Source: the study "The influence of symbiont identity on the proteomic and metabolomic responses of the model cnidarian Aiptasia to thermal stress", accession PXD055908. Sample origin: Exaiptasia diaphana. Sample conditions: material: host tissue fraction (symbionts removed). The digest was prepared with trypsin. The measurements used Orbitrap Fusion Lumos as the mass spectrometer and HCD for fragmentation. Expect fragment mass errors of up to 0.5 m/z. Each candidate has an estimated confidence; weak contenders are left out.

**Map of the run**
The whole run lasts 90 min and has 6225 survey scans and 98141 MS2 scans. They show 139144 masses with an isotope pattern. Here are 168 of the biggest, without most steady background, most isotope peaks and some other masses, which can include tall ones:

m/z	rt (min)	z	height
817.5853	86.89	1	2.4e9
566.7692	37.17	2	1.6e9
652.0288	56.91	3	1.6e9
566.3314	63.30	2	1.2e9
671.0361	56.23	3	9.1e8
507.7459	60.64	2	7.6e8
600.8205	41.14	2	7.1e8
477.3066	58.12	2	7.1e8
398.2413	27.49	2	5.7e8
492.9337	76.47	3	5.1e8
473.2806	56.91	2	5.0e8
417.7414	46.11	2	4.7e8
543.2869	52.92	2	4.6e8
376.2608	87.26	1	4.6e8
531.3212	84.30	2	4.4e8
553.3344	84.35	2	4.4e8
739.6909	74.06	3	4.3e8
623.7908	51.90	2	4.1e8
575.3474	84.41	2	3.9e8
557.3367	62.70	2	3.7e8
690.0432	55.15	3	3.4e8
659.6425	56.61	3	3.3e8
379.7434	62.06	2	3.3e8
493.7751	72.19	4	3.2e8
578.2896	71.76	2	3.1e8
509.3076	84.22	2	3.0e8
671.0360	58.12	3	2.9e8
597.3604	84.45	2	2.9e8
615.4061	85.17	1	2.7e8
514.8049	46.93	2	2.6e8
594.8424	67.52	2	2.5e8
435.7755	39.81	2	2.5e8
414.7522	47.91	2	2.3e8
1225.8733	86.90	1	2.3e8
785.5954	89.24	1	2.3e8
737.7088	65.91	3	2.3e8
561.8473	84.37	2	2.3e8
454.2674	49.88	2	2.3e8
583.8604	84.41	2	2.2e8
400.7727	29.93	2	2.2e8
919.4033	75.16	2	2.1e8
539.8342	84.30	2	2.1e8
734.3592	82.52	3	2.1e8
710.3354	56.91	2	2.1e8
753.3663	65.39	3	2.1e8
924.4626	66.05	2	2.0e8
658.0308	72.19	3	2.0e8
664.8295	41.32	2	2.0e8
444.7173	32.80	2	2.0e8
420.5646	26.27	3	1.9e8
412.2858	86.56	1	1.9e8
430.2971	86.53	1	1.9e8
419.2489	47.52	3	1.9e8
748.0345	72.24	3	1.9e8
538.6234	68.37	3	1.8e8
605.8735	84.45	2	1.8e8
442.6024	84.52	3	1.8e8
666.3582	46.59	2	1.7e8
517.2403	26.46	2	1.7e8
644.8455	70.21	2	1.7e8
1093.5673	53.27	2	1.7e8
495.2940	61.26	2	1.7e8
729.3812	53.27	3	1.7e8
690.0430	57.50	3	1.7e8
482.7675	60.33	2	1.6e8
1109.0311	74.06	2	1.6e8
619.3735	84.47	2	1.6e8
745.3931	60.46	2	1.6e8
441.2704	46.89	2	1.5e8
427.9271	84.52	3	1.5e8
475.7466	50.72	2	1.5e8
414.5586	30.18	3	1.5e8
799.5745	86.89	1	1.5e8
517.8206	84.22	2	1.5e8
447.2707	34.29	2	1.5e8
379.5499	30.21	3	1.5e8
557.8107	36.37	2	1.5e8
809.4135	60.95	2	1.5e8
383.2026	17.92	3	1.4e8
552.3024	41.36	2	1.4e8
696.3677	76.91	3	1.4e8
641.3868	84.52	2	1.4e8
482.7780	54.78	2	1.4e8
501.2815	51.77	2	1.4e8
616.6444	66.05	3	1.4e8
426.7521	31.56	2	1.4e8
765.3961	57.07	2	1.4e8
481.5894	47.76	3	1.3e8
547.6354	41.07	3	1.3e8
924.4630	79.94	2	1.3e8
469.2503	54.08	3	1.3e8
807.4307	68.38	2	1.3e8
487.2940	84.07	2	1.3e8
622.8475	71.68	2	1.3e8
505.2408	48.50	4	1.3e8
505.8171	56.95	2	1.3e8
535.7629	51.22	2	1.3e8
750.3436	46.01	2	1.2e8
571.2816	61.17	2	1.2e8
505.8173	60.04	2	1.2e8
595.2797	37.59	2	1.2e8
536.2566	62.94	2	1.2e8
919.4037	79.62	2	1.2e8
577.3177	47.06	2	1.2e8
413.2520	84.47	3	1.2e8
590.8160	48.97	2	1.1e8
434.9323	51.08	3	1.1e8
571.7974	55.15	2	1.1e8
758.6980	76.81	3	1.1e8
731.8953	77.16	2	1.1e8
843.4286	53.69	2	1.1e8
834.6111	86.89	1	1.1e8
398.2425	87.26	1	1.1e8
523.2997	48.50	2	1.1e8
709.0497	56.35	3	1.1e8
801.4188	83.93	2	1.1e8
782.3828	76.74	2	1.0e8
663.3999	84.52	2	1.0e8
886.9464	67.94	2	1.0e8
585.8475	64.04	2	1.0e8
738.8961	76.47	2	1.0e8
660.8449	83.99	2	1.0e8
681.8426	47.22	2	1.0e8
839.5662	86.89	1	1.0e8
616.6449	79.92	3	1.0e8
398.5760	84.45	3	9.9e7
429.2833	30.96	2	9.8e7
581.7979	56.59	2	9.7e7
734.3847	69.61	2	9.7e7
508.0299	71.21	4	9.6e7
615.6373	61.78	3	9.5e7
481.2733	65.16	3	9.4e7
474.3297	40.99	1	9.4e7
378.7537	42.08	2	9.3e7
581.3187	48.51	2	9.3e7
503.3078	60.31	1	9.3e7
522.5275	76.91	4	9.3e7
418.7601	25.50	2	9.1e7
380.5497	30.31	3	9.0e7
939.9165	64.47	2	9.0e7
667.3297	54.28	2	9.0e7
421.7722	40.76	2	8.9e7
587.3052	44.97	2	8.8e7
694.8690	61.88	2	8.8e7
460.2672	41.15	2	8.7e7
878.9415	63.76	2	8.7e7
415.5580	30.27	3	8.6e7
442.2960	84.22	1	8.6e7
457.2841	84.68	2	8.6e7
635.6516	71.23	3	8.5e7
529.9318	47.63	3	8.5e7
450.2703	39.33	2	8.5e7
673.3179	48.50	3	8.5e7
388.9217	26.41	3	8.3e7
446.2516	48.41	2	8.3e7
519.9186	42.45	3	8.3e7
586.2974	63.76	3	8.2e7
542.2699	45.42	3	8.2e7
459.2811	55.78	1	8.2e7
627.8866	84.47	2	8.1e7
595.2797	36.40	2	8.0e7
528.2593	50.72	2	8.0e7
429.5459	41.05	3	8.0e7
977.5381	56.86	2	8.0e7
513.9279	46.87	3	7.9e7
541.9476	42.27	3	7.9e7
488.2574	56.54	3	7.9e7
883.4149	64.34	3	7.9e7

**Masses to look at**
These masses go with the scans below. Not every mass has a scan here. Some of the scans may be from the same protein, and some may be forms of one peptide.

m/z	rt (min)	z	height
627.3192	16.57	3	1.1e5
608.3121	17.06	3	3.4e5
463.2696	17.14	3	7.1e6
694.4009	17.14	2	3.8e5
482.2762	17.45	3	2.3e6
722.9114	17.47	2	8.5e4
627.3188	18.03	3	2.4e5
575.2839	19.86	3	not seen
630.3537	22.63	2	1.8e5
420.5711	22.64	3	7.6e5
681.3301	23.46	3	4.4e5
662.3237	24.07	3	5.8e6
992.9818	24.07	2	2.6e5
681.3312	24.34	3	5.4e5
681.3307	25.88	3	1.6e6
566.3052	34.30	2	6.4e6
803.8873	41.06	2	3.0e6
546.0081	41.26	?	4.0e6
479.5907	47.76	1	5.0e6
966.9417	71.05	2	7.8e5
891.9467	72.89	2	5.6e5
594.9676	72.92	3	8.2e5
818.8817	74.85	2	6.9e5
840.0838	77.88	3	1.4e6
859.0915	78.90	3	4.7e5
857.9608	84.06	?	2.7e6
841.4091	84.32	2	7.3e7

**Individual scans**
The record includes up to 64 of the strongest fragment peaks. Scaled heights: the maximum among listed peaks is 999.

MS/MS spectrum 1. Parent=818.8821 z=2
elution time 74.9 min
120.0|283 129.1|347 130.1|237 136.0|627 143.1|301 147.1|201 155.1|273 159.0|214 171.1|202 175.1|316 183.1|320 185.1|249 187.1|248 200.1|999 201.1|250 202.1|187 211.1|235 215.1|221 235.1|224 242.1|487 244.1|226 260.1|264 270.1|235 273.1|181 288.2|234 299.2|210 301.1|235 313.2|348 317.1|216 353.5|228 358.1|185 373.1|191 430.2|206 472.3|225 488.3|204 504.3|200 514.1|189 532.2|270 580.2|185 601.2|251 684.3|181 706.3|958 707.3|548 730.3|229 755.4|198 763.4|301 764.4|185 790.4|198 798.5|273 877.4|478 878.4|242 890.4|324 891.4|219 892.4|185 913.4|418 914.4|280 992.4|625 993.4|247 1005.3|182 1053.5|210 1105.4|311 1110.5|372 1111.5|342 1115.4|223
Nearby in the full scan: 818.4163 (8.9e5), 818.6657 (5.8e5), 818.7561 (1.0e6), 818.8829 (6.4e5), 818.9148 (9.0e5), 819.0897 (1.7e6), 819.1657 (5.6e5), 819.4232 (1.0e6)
Proposed peptides:
1. GPDM[+15.9949]DIDFEIAEIR (confidence 99%)
Source protein: Major facilitator superfamily (MFS) profile domain-containing protein (A0A913WVR4)
Annotation:
175.1  y1 +R
288.2  y2 +I
488.3  y4 +AE
601.2  y5 +I
730.3  y6 +E
877.4  y7 +F
992.4  y8 +D
1105.4  y9 +I
684.3  y11²⁺ +M[+15.9949]D
790.4  y13²⁺ +PD
155.1  b2 +GP
270.1  b3 +D
532.2  b5 +M[+15.9949]D
514.1  b5-H2O
242.1  a3
120.0  immonium F
878.4  y7 iso1
993.4  y8 iso1

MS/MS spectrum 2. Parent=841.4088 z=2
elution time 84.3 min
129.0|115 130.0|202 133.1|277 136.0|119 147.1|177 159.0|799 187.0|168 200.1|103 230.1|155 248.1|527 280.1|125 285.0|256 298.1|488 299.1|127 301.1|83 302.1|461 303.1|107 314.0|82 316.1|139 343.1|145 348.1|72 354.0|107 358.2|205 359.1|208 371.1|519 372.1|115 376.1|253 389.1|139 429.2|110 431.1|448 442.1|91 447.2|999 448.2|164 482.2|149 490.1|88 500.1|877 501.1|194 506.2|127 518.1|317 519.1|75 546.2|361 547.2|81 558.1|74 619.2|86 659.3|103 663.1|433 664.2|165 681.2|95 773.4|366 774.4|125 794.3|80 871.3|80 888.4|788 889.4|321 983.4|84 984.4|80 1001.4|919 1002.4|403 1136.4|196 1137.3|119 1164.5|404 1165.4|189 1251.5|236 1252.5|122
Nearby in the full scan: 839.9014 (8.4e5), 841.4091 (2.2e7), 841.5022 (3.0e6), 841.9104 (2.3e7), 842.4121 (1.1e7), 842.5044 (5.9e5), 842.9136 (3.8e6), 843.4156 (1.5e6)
Proposed peptides:
1. [+42.0106]-SWDSYIDNLLAQSK (confidence 99%)
Source protein: Profilin (A0A913XEW5)
Annotation:
147.1  y1 +K
546.2  y5
659.3  y6 +L
773.4  y7 +N
888.4  y8 +D
1001.4  y9 +I
1164.5  y10 +Y
1251.5  y11 +S
316.1  b2 +[+42.0106]-SW
431.1  b3 +D
518.1  b4 +S
681.2  b5 +Y
794.3  b6 +I
1136.4  b9 +DNL
129.0  y1-H2O
871.3  y8-NH3
983.4  y9-H2O
298.1  b2-H2O
500.1  b4-H2O
663.1  b5-H2O
490.1  a4
130.0  b1 or y1-NH3
136.0  immonium Y
159.0  immonium W
501.1  b4-H2O iso1
519.1  b4 iso1
547.2  y5 iso1
664.2  b5-H2O iso1
774.4  y7 iso1
889.4  y8 iso1
1002.4  y9 iso1
1137.3  b9 iso1
1165.4  y10 iso1
1252.5  y11 iso1

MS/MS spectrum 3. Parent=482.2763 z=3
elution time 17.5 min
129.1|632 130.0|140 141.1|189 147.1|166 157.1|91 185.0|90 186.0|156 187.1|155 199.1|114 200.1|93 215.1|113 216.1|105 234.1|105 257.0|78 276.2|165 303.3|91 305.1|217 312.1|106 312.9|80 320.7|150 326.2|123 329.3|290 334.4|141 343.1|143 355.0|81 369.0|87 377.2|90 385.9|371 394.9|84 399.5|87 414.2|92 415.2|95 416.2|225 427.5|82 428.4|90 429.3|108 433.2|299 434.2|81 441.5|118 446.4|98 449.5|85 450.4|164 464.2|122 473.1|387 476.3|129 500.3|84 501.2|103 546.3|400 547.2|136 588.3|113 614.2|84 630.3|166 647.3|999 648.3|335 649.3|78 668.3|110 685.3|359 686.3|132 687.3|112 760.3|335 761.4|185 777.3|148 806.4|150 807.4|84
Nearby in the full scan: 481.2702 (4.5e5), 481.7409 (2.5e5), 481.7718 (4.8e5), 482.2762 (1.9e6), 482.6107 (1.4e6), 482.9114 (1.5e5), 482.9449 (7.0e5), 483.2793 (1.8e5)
Proposed peptides:
1. [+57.0215]-KKDQGAITLQASK (confidence 60%)
2. K[+57.0215]KDQGAITLQASK (confidence 5%)
3. KKD[+57.0215]QGAITLQASK (confidence 5%)
4. none of these (confidence 30%)
Same sequence; the site is what is uncertain.
Source protein: Profilin (A0A913XEW5), if the peptide is right
Annotation, assuming the first:
147.1  y1 +K
234.1  y2 +S
305.1  y3 +A
433.2  y4 +Q
546.3  y5 +L
647.3  y6 +T
760.3  y7 +I
186.0  b1 +[+57.0215]-K
215.1  b3²⁺ +KD
614.2  b5 +QG
685.3  b6 +A
343.1  b6²⁺
450.4  b8²⁺ +IT
129.1  y1-H2O
415.2  y4-H2O
416.2  y8²⁺ or y4-NH3
630.3  y12²⁺ or y6-NH3
434.2  y4 iso1
547.2  y5 iso1
648.3  y6 iso1
686.3  b6 iso1
761.4  y7 iso1

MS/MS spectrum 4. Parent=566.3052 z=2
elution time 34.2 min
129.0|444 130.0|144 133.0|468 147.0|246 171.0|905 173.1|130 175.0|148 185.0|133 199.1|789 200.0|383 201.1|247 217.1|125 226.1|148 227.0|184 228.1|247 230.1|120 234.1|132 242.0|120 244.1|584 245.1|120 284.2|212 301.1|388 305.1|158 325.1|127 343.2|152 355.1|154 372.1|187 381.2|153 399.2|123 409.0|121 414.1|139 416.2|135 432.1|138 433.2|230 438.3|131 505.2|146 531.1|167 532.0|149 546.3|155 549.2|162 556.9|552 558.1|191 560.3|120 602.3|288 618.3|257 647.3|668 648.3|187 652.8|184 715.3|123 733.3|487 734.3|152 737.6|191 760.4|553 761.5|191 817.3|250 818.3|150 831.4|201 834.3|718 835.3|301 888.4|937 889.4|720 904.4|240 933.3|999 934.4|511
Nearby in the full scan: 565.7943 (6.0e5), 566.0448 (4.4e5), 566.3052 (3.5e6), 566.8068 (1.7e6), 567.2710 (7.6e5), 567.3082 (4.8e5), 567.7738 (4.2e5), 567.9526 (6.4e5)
Proposed peptides:
1. DQGAITLQASK (confidence 99%)
Source protein: Profilin (A0A913XEW5)
Annotation:
147.0  y1 +K
234.1  y2 +S
305.1  y3 +A
433.2  y4 +Q
546.3  y5 +L
647.3  y6 +T
760.4  y7 +I
831.4  y8 +A
888.4  y9 +G
244.1  b2 +DQ
301.1  b3 +G
372.1  b4 +A
129.0  y1-H2O
217.1  y2-NH3
226.1  b2-H2O
227.0  b2-NH3
355.1  b4-NH3
416.2  y4-NH3 or y8²⁺
556.9  prec-H2O²⁺
648.3  y6 iso1
761.5  y7 iso1

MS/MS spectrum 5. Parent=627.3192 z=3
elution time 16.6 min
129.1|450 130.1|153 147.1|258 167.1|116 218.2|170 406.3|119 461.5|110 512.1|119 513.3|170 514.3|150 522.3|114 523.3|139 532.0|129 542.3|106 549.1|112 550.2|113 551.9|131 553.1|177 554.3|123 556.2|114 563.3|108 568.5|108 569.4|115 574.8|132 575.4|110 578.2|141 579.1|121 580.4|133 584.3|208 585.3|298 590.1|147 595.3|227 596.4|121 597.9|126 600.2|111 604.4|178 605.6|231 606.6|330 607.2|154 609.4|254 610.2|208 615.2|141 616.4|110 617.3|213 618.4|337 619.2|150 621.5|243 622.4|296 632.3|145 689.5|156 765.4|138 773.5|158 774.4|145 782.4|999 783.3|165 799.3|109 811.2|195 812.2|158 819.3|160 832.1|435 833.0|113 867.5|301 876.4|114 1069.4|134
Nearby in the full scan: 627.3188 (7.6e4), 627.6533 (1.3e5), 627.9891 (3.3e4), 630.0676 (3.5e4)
Proposed peptides:
1. REQVASQAAQH[+57.0215]NADVAK (confidence 90%)
Source protein: Caprin-1 dimerization domain-containing protein (A0A913WSZ2)
Annotation:
147.1  y1 +K
218.2  y2 +A
617.3  y6
406.3  y7²⁺ +H[+57.0215]
605.6  y11²⁺
513.3  b4
584.3  b5 +A
799.3  b7 +SQ
632.3  b11²⁺
689.5  b12²⁺ +N
782.4  b14²⁺ +AD
832.1  b15²⁺ +V
867.5  b16²⁺ +A
773.5  b14-H2O²⁺
129.1  a1 or y1-H2O
621.5  prec-H2O³⁺

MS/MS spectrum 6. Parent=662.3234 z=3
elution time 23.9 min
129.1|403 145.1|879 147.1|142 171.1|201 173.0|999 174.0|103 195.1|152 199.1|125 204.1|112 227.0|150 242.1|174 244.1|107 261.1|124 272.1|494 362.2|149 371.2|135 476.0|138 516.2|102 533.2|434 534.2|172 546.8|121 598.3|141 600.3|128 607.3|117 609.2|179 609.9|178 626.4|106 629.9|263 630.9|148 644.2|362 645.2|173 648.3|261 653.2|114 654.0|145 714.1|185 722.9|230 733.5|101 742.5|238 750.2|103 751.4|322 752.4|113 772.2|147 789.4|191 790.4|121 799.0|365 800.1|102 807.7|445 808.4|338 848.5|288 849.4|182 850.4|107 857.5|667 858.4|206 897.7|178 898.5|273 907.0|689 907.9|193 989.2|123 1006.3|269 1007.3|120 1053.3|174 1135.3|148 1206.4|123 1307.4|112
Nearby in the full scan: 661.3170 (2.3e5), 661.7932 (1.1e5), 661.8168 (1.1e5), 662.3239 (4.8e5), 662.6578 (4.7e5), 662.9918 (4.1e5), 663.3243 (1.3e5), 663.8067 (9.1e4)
Proposed peptides:
1. TAVVIGHTAEGC[+57.0215]QQGNTNK (confidence 99%)
Source protein: Profilin (A0A913XEW5)
Annotation:
147.1  y1 +K
261.1  y2 +N
362.2  y3 +T
533.2  y5 +GN
789.4  y7 +QQ
1006.3  y9 +GC[+57.0215]
1206.4  y11 +AE
1307.4  y12 +T
722.9  y13²⁺ +H
751.4  y14²⁺ +G
807.7  y15²⁺ +I
857.5  y16²⁺ +V
907.0  y17²⁺ +V
173.0  b2 +TA
272.1  b3 +V
371.2  b4 +V
129.1  y1-H2O
516.2  y5-NH3
644.2  y6-NH3
799.0  y15-H2O²⁺
848.5  y16-H2O²⁺
145.1  a2
244.1  a3 or y2-NH3
534.2  y5 iso1
645.2  y6-NH3 iso1
790.4  y7 iso1
1007.3  y9 iso1

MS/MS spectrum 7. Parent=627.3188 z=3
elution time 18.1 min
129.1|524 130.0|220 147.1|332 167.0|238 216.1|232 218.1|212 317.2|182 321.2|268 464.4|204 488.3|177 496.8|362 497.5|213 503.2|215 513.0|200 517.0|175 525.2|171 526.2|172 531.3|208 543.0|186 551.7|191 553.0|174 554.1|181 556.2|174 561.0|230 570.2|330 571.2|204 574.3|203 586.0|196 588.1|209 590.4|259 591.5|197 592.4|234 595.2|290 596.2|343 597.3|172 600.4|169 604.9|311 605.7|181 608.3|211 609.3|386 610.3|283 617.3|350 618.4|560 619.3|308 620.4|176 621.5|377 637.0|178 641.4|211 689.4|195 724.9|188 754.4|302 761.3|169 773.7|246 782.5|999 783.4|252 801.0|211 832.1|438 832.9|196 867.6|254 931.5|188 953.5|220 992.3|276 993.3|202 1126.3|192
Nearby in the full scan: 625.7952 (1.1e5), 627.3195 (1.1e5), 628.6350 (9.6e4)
Proposed peptides:
1. RE[+57.0215]QVASQAAQHNADVAK (confidence 50%)
2. [+57.0215]-REQVASQAAQHNADVAK (confidence 15%)
3. none of these (confidence 35%)
Same sequence; the site is what is uncertain.
Source protein: Caprin-1 dimerization domain-containing protein (A0A913WSZ2), if the peptide is right
Annotation, assuming the first:
147.1  y1 +K
218.1  y2 +A
317.2  y3 +V
503.2  y5 +AD
617.3  y6 +N
754.4  y7 +H
953.5  y9 +AQ
513.0  y10²⁺ +A
570.2  b4
641.4  b5 +A
321.2  b5²⁺
464.4  b8²⁺ +SQA
689.4  b12²⁺
724.9  b13²⁺ +A
782.5  b14²⁺ +D
832.1  b15²⁺ +V
867.6  b16²⁺ +A
600.4  y6-NH3
129.1  a1 or y1-H2O
621.5  prec-H2O³⁺

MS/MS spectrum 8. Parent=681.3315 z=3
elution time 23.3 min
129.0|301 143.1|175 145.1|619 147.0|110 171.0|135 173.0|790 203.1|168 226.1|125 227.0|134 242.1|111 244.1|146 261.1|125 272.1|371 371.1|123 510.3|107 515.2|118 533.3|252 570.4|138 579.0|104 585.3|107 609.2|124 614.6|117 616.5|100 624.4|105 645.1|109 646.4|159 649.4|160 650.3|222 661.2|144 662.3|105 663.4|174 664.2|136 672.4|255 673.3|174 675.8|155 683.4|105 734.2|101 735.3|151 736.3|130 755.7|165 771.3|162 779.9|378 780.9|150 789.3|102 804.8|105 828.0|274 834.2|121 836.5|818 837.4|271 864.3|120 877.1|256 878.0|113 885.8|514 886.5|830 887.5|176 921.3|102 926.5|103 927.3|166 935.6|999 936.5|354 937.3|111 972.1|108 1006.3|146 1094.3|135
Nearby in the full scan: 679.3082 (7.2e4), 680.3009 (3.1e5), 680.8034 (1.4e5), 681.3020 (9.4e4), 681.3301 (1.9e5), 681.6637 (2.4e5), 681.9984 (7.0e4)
Against scan 6, the neutral mass is about 57.02 Da heavier. Shared peaks include scan 6's b2, b3, b4, y1, y2, y5, y7 and y9. Moved by the same mass, divided by the ion's charge: scan 6's y14²⁺ to 779.9, y16²⁺ to 885.8, y17²⁺ to 935.6.
Proposed peptides:
1. TAVVIGH[+57.0215]TAEGC[+57.0215]QQGNTNK (confidence 70%)
2. none of these (confidence 30%)
Source protein: Profilin (A0A913XEW5), if the peptide is right
Annotation:
147.0  y1 +K
261.1  y2 +N
533.3  y5 +GNT
661.2  y6 +Q
789.3  y7 +Q
1006.3  y9 +GC[+57.0215]
779.9  y14²⁺
885.8  y16²⁺ +VI
935.6  y17²⁺ +V
173.0  b2 +TA
272.1  b3 +V
371.1  b4 +V
735.3  b7 +IGH[+57.0215]
755.7  b14²⁺
129.0  y1-H2O
145.1  a2
244.1  a3 or y2-NH3
836.5  y15²⁺ or b8

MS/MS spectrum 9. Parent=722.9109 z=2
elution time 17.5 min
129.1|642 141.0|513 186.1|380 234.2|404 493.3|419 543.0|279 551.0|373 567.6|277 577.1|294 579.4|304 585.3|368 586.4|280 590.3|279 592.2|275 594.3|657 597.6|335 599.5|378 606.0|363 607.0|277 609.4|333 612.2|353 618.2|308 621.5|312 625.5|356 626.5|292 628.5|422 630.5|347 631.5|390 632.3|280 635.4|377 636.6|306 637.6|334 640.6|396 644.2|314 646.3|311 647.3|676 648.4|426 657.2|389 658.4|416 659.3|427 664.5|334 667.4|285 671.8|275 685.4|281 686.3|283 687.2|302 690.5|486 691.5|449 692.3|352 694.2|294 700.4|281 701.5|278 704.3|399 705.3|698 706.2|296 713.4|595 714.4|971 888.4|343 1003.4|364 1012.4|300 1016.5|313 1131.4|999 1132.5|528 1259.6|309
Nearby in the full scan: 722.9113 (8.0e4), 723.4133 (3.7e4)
Proposed peptides:
1. K[+57.0215]KDQGAITLQASK (confidence 50%)
2. [+57.0215]-KKDQGAITLQASK (confidence 40%)
3. none of these (confidence 10%)
Same sequence; the site is what is uncertain.
Source protein: Profilin (A0A913XEW5)
Annotation, assuming the first:
234.2  y2 +SK
647.3  y6
888.4  y9 +GAI
1016.5  y10 +Q
1131.4  y11 +D
1259.6  y12 +K
630.5  y12²⁺
685.4  b6
1012.4  b9 +ITL
129.1  y1-H2O
667.4  b6-H2O
1132.5  y11 iso1

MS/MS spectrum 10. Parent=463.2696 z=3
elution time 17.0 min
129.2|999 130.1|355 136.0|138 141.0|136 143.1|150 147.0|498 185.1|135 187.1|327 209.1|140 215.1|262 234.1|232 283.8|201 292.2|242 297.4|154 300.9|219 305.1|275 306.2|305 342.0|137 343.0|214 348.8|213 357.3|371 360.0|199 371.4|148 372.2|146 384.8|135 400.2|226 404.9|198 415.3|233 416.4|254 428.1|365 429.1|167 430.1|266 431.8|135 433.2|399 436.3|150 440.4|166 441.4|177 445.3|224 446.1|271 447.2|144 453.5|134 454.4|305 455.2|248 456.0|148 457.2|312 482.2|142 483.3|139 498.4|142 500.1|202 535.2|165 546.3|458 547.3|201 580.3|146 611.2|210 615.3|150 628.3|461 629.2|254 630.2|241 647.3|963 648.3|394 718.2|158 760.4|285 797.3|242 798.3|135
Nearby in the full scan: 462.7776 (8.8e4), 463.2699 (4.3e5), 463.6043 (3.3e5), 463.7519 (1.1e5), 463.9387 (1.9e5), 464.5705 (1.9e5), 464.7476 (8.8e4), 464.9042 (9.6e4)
Relative to scan 4, this peptide measures about 256.19 Da heavier. The peaks in common include scan 4's y1, y2, y3, y4, y5, y6 and y7. Moved by the same mass: scan 4's b4 to 628.3 (b6 here).
Proposed peptides:
1. KKDQGAITLQASK (confidence 99%)
Source protein: Profilin (A0A913XEW5)
Annotation:
147.0  y1 +K
234.1  y2 +S
305.1  y3 +A
433.2  y4 +Q
546.3  y5 +L
647.3  y6 +T
760.4  y7 +I
416.4  y8²⁺ +A
129.2  b2²⁺ +KK
628.3  b6
371.4  b7²⁺ +I
482.2  b4-H2O
457.2  prec-H2O³⁺
547.3  y5 iso1
648.3  y6 iso1

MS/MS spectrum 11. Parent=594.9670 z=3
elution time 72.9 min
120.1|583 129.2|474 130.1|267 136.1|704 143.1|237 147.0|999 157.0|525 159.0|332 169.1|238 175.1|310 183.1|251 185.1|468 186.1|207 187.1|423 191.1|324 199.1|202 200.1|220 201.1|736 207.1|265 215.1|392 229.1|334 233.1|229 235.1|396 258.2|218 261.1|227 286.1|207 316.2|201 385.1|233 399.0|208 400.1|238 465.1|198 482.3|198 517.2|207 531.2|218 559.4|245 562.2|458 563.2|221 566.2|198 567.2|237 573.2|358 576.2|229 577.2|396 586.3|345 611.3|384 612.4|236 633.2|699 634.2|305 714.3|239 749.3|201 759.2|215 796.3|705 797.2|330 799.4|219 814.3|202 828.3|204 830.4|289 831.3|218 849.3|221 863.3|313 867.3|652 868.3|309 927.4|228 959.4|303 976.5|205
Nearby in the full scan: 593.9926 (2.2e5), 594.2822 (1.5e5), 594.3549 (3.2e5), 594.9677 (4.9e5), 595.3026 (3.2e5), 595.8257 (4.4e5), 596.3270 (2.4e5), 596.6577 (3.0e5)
Proposed peptides:
1. AITEPAFSVAYANLC[+57.0215]R (confidence 90%)
Source protein: MIF4G domain-containing protein (A0A913XH58)
Annotation:
175.1  y1 +R
562.2  y4 +NLC[+57.0215]
633.2  y5 +A
796.3  y6 +Y
867.3  y7 +A
749.3  y13²⁺
185.1  b2 +AI
286.1  b3 +T
576.2  b11²⁺
611.3  b12²⁺ +A
849.3  y7-H2O
400.1  b8-H2O²⁺
258.2  a3
157.0  a2 or y1-H2O
120.1  immonium F
136.1  immonium Y
563.2  y4 iso1
634.2  y5 iso1
797.2  y6 iso1
868.3  y7 iso1

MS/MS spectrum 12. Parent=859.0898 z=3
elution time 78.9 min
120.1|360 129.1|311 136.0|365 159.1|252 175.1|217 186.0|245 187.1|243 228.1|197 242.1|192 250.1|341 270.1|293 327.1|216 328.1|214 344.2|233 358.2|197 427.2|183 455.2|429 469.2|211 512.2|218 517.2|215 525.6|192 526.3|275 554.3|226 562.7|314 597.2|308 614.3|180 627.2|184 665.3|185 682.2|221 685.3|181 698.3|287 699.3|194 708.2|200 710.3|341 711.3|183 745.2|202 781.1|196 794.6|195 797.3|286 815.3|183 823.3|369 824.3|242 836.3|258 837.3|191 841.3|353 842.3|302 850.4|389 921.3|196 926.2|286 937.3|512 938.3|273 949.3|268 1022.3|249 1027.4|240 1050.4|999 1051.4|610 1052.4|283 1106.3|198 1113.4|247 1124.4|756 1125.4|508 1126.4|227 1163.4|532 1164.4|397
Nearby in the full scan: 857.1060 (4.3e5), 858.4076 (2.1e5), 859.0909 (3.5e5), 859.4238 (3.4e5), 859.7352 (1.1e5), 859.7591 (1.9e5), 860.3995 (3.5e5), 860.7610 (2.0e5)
Proposed peptides:
1. DASEH[+57.0215]IINLLNSSPTEVADTTYK (confidence 50%)
2. DASE[+57.0215]HIINLLNSSPTEVADTTYK (confidence 20%)
3. none of these (confidence 30%)
Same sequence; the site is what is uncertain.
Source protein: Caprin-1 dimerization domain-containing protein (A0A913WSZ2), if the peptide is right
Annotation, assuming the first:
512.2  y4
627.2  y5 +D
698.3  y6 +A
797.3  y7 +V
926.2  y8 +E
1027.4  y9 +T
1124.4  y10 +P
562.7  y10²⁺
597.2  b5
710.3  b6 +I
823.3  b7 +I
937.3  b8 +N
469.2  b8²⁺
1050.4  b9 +L
1163.4  b10 +L
159.1  a2
682.2  a6
136.0  immonium Y
711.3  b6 iso1
824.3  b7 iso1
938.3  b8 iso1
1051.4  b9 iso1
1125.4  y10 iso1
1164.4  b10 iso1

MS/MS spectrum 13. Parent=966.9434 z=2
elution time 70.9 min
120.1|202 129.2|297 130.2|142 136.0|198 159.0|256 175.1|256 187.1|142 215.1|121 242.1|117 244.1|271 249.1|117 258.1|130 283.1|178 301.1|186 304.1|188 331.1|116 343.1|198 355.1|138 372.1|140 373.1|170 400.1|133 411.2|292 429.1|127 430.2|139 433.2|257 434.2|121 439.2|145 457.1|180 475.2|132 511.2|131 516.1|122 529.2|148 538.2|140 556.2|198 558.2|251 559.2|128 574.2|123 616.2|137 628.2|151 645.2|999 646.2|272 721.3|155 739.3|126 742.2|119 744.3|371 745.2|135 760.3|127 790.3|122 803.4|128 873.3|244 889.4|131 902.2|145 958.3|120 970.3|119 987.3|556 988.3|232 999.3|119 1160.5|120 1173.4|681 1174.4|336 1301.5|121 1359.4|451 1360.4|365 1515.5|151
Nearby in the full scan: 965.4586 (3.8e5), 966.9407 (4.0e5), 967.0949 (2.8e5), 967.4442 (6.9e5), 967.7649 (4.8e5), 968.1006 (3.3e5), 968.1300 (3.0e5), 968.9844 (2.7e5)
Proposed peptides: no reliable match

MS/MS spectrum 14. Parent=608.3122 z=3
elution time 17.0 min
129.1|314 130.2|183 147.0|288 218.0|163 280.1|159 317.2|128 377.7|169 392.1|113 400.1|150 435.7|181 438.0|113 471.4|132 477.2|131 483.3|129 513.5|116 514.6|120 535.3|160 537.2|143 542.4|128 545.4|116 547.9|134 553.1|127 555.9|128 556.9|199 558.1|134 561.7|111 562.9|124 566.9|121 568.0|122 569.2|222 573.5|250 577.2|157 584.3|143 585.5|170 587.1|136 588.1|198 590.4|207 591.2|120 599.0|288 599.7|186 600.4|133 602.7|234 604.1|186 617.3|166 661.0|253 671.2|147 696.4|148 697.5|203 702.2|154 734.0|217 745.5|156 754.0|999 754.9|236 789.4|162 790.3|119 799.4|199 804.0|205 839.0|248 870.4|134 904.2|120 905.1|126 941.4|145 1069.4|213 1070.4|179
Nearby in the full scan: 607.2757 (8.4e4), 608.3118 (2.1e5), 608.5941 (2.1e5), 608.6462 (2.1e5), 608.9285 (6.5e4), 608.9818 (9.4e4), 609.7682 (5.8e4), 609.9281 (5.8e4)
Compared with scan 5, the neutral mass is about 57.02 Da lighter. Shared peaks include that scan's b5, b7, y1, y2 and y6. Moved by the same mass, divided by the ion's charge: that scan's b12²⁺ to 661.0, b14²⁺ to 754.0, b16²⁺ to 839.0.
Proposed peptides:
1. REQVASQAAQHNADVAK (confidence 99%)
Source protein: Caprin-1 dimerization domain-containing protein (A0A913WSZ2)
Annotation:
147.0  y1 +K
218.0  y2 +A
317.2  y3 +V
617.3  y6 +NAD
477.2  y9²⁺ +AQH
584.3  b5
671.2  b6 +S
799.4  b7 +Q
400.1  b7²⁺
870.4  b8 +A
435.7  b8²⁺
941.4  b9 +A
471.4  b9²⁺
1069.4  b10 +Q
535.3  b10²⁺
661.0  b12²⁺ +HN
754.0  b14²⁺ +AD
839.0  b16²⁺ +VA
129.1  a1 or y1-H2O
696.4  b13²⁺ or y14-H2O²⁺
1070.4  b10 iso1

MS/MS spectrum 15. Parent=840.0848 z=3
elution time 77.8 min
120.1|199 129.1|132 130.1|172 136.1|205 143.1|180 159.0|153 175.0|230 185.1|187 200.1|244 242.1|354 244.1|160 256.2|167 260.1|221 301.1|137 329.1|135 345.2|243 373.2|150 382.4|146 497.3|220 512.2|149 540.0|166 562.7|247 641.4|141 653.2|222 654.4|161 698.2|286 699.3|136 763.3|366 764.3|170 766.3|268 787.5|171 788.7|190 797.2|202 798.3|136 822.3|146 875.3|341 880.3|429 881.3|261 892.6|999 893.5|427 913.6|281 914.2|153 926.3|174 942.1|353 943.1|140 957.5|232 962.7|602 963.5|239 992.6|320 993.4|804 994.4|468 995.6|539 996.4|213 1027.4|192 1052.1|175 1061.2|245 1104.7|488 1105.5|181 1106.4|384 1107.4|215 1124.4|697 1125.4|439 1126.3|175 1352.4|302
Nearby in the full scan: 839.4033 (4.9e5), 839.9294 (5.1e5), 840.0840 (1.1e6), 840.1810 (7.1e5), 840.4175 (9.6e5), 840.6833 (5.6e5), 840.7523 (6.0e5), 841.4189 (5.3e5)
Proposed peptides:
1. DASEHIINLLNSSPTEVADTTYK (confidence 99%)
Source protein: Caprin-1 dimerization domain-containing protein (A0A913WSZ2)
Annotation:
512.2  y4
698.2  y6 +AD
797.2  y7 +V
926.3  y8 +E
1027.4  y9 +T
1124.4  y10 +P
562.7  y10²⁺
763.3  y14²⁺
540.0  b5
653.2  b6 +I
766.3  b7 +I
880.3  b8 +N
993.4  b9 +L
497.3  b9²⁺
1106.4  b10 +L
1104.7  b21²⁺
159.0  a2
136.1  immonium Y
699.3  y6 iso1
881.3  b8 iso1
994.4  b9 iso1
1125.4  y10 iso1

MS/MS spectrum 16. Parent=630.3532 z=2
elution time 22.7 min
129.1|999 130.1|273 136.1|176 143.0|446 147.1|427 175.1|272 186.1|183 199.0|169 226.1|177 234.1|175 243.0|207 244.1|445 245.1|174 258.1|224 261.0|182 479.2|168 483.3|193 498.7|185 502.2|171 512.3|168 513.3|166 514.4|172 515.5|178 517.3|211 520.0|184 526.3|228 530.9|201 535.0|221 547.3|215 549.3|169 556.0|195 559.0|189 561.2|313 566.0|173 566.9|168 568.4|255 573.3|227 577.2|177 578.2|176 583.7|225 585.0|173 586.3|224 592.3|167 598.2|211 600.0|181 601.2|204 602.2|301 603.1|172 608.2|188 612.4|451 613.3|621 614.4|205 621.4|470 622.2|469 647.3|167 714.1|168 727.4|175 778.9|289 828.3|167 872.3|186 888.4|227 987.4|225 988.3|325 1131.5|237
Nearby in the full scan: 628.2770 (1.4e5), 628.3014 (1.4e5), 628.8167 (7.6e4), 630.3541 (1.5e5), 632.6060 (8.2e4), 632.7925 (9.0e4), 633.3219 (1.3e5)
Relative to scan 10, this peptide measures about 128.10 Da lighter. The peaks in common include scan 10's y1, y2 and y6.
Proposed peptides:
1. KDQGAITLQASK (confidence 99%)
Source protein: Profilin (A0A913XEW5)
Annotation:
147.1  y1 +K
234.1  y2 +S
647.3  y6
888.4  y9 +GAI
1131.5  y11 +DQ
244.1  b2 +KD
613.3  b6
129.1  y1-H2O
226.1  b2-H2O
483.3  b5-NH3
621.4  prec-H2O²⁺
614.4  b6 iso1

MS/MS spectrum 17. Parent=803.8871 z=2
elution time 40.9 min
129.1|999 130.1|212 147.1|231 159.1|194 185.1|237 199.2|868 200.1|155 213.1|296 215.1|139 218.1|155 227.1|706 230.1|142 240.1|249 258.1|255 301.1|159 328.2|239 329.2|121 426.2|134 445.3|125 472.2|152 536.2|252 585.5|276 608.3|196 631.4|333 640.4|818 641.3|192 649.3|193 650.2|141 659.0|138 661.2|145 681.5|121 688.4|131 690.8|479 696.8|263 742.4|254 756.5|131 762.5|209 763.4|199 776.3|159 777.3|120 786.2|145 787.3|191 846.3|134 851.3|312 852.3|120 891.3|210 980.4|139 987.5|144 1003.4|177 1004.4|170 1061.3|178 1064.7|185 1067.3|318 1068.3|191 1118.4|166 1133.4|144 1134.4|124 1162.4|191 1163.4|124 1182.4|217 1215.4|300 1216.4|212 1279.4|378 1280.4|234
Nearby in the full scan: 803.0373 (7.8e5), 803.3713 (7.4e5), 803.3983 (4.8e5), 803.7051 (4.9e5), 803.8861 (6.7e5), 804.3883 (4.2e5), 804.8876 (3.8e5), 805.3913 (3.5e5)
Proposed peptides:
1. LITPDSESDINM[+15.9949]QK (confidence 99%)
Source protein: Caprin-1 dimerization domain-containing protein (A0A913WSZ2)
Annotation:
147.1  y1 +K
536.2  y4 +NM[+15.9949]Q
649.3  y5 +I
851.3  y7 +SD
426.2  y7²⁺
980.4  y8 +E
1067.3  y9 +S
1182.4  y10 +D
1279.4  y11 +P
640.4  y11²⁺
690.8  y12²⁺ +T
227.1  b2 +LI
328.2  b3 +T
129.1  y1-H2O
258.1  y2-NH3
199.2  a2
631.4  y5-H2O or y11-H2O²⁺
852.3  y7 iso1
1068.3  y9 iso1
1280.4  y11 iso1

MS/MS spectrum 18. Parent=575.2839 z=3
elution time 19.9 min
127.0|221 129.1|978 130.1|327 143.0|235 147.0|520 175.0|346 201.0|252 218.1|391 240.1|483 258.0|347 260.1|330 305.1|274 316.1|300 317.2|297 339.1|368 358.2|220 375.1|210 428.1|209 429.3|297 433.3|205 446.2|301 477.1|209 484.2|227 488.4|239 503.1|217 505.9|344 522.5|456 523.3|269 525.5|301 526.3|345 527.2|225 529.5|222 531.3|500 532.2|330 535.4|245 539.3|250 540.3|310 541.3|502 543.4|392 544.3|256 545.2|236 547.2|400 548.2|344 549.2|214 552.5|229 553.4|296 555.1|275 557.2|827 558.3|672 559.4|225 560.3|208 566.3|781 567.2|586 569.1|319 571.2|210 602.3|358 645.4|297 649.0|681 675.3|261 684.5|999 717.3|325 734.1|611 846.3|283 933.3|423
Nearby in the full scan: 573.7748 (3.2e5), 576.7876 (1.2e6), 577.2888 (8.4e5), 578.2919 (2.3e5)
Proposed peptides:
1. EQVASQAAQH[+57.0215]NADVAK (confidence 40%)
2. EQVASQAAQHNAD[+57.0215]VAK (confidence 30%)
3. none of these (confidence 30%)
Same sequence; the site is what is uncertain.
Source protein: Caprin-1 dimerization domain-containing protein (A0A913WSZ2), if the peptide is right
Annotation, assuming the first:
147.0  y1 +K
218.1  y2 +A
503.1  y5 +ADV
505.9  y9²⁺
541.3  y10²⁺ +A
649.0  y12²⁺ +SQ
684.5  y13²⁺ +A
734.1  y14²⁺ +V
258.0  b2 +EQ
428.1  b4 +VA
129.1  y1-H2O
201.0  y2-NH3
675.3  y13-H2O²⁺

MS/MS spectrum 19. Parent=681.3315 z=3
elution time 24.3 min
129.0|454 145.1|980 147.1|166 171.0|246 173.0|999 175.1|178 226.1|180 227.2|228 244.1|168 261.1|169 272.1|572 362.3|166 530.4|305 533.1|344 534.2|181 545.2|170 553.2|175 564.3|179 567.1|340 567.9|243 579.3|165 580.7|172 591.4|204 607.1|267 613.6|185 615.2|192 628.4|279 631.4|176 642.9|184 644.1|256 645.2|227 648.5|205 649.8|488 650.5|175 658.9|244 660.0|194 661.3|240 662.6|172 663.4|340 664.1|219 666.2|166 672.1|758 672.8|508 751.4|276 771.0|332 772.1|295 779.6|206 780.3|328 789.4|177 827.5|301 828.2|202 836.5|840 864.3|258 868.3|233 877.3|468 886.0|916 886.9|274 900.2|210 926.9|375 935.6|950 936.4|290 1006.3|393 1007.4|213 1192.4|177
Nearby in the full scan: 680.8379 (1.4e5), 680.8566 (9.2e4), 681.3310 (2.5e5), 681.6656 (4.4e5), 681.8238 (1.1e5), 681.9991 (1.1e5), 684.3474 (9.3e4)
Compared with scan 6, the neutral mass is about 57.02 Da heavier. Recurring here: that scan's b2, b3, y1, y2, y3, y5, y7 and y9. Moved by the same mass, divided by the ion's charge: that scan's y13²⁺ to 751.4, y14²⁺ to 780.3, y15²⁺ to 836.5, y16²⁺ to 886.0, y17²⁺ to 935.6.
Proposed peptides:
1. TAVVIGHTAE[+57.0215]GC[+57.0215]QQGNTNK (confidence 55%)
2. TAVVIGH[+57.0215]TAEGC[+57.0215]QQGNTNK (confidence 20%)
3. none of these (confidence 25%)
Same sequence; the site is what is uncertain.
Source protein: Profilin (A0A913XEW5), if the peptide is right
Annotation, assuming the first:
147.1  y1 +K
261.1  y2 +N
362.3  y3 +T
533.1  y5 +GN
661.3  y6 +Q
789.4  y7 +Q
1006.3  y9 +GC[+57.0215]
1192.4  y10 +E[+57.0215]
751.4  y13²⁺ +HTA
780.3  y14²⁺ +G
836.5  y15²⁺ +I
886.0  y16²⁺ +V
935.6  y17²⁺ +V
173.0  b2 +TA
272.1  b3 +V
129.0  y1-H2O
644.1  y6-NH3
145.1  a2
244.1  a3 or y2-NH3
1007.4  y9 iso1

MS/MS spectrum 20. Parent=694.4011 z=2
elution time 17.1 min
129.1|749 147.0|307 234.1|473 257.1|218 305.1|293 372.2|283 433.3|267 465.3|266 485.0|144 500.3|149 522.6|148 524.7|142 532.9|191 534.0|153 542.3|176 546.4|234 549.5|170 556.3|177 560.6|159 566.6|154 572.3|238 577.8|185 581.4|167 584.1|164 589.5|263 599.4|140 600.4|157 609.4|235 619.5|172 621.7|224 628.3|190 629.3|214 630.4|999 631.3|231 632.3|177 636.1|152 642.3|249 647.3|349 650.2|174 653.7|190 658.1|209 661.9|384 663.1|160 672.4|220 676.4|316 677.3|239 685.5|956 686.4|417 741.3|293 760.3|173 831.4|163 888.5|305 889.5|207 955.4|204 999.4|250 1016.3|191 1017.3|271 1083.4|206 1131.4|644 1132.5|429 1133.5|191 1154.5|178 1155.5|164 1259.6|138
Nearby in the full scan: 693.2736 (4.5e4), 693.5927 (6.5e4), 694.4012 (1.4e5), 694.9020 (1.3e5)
The same neutral mass as scan 10, in a different charge state and at about the same time. Recurring here: scan 10's b6, y1, y2, y3, y4, y5, y6 and y7.
Proposed peptides:
1. KKDQGAITLQASK (confidence 99%)
Source protein: Profilin (A0A913XEW5)
Annotation:
147.0  y1 +K
234.1  y2 +S
305.1  y3 +A
433.3  y4 +Q
546.4  y5 +L
647.3  y6 +T
760.3  y7 +I
831.4  y8 +A
888.5  y9 +G
1131.4  y11 +DQ
1259.6  y12 +K
630.4  y12²⁺
257.1  b2 +KK
372.2  b3 +D
500.3  b4 +Q
628.3  b6 +GA
741.3  b7 +I
955.4  b9 +TL
542.3  b10²⁺ +Q
1154.5  b11 +A
129.1  y1-H2O
629.3  y6-H2O
685.5  prec-H2O²⁺
889.5  y9 iso1
1132.5  y11 iso1
1155.5  b11 iso1

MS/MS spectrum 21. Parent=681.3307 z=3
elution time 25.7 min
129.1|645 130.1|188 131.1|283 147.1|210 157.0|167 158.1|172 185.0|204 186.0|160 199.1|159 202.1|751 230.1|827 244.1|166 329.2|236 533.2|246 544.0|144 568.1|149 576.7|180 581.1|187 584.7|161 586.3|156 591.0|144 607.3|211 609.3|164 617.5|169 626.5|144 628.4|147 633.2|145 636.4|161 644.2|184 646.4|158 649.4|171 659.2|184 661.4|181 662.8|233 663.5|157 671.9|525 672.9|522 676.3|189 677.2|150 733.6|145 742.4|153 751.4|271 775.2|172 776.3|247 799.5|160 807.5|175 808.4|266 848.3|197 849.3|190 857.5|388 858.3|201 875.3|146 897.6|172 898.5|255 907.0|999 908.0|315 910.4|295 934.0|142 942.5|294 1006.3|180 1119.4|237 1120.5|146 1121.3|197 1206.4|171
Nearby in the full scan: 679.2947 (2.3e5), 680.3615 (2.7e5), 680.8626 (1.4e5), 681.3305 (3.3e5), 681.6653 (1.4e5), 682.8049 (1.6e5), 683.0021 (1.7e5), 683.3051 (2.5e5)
Against scan 6, this peptide measures about 57.02 Da heavier. The peaks in common include scan 6's y1, y5, y9, y11, y14²⁺, y16²⁺ and y17²⁺. Shifted by that mass: scan 6's b2 to 230.1, b3 to 329.2.
Proposed peptides:
1. [+57.0215]-TAVVIGHTAEGC[+57.0215]QQGNTNK (confidence 80%)
2. none of these (confidence 20%)
Source protein: Profilin (A0A913XEW5), if the peptide is right
Annotation:
147.1  y1 +K
533.2  y5
1006.3  y9
568.1  y10²⁺ +E
1206.4  y11 +A
751.4  y14²⁺ +GHT
857.5  y16²⁺ +VI
907.0  y17²⁺ +V
942.5  y18²⁺ +A
230.1  b2 +[+57.0215]-TA
329.2  b3 +V
129.1  y1-H2O
244.1  y2-NH3
644.2  y6-NH3
202.1  a2
131.1  a1 or y2²⁺

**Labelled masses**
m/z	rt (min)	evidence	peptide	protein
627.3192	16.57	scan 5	REQVASQAAQH[+57.0215]NADVAK	Caprin-1 dimerization domain-containing protein (A0A913WSZ2)
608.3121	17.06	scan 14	REQVASQAAQHNADVAK	Caprin-1 dimerization domain-containing protein (A0A913WSZ2)
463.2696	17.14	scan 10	KKDQGAITLQASK	Profilin (A0A913XEW5)
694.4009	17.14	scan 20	KKDQGAITLQASK	Profilin (A0A913XEW5)
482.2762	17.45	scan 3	[+57.0215]-KKDQGAITLQASK (uncertain)	Profilin (A0A913XEW5), if the peptide is right
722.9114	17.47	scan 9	K[+57.0215]KDQGAITLQASK (site uncertain)	Profilin (A0A913XEW5)
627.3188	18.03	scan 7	RE[+57.0215]QVASQAAQHNADVAK (only a guess)	Caprin-1 dimerization domain-containing protein (A0A913WSZ2), if the peptide is right
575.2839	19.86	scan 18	EQVASQAAQH[+57.0215]NADVAK (only a guess)	Caprin-1 dimerization domain-containing protein (A0A913WSZ2), if the peptide is right
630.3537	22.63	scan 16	KDQGAITLQASK	Profilin (A0A913XEW5)
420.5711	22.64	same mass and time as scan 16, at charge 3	KDQGAITLQASK	Profilin (A0A913XEW5)
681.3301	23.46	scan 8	TAVVIGH[+57.0215]TAEGC[+57.0215]QQGNTNK (uncertain)	Profilin (A0A913XEW5), if the peptide is right
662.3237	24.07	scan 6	TAVVIGHTAEGC[+57.0215]QQGNTNK	Profilin (A0A913XEW5)
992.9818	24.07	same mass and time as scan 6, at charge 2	TAVVIGHTAEGC[+57.0215]QQGNTNK	Profilin (A0A913XEW5)
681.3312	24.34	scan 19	TAVVIGHTAE[+57.0215]GC[+57.0215]QQGNTNK (uncertain)	Profilin (A0A913XEW5), if the peptide is right
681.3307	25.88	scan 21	[+57.0215]-TAVVIGHTAEGC[+57.0215]QQGNTNK (uncertain)	Profilin (A0A913XEW5), if the peptide is right
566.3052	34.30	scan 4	DQGAITLQASK	Profilin (A0A913XEW5)
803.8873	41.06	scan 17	LITPDSESDINM[+15.9949]QK	Caprin-1 dimerization domain-containing protein (A0A913WSZ2)
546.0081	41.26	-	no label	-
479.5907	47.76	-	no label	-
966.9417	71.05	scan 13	no label	-
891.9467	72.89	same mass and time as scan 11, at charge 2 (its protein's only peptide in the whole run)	AITEPAFSVAYANLC[+57.0215]R	MIF4G domain-containing protein (A0A913XH58) (rests on one peptide)
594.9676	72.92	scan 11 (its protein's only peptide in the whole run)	AITEPAFSVAYANLC[+57.0215]R	MIF4G domain-containing protein (A0A913XH58) (rests on one peptide)
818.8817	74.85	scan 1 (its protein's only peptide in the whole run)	GPDM[+15.9949]DIDFEIAEIR	Major facilitator superfamily (MFS) profile domain-containing protein (A0A913WVR4) (rests on one peptide)
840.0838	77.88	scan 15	DASEHIINLLNSSPTEVADTTYK	Caprin-1 dimerization domain-containing protein (A0A913WSZ2)
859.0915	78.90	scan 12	DASEH[+57.0215]IINLLNSSPTEVADTTYK (uncertain)	Caprin-1 dimerization domain-containing protein (A0A913WSZ2), if the peptide is right
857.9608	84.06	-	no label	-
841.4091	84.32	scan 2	[+42.0106]-SWDSYIDNLLAQSK	Profilin (A0A913XEW5)

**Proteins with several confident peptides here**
- Scans 2, 4, 6, 9, 10, 16 and 20: 5 peptides of Profilin (A0A913XEW5). These scans cover residues 2-15 and 95-126 of its 140 residues. Scans 3, 8, 19 and 21 may belong here too.
- Scans 5, 14, 15 and 17: 3 peptides of Caprin-1 dimerization domain-containing protein (A0A913WSZ2). These scans cover residues 100-116, 162-175 and 179-201 of its 426 residues. Scans 7, 12 and 18 may belong here too.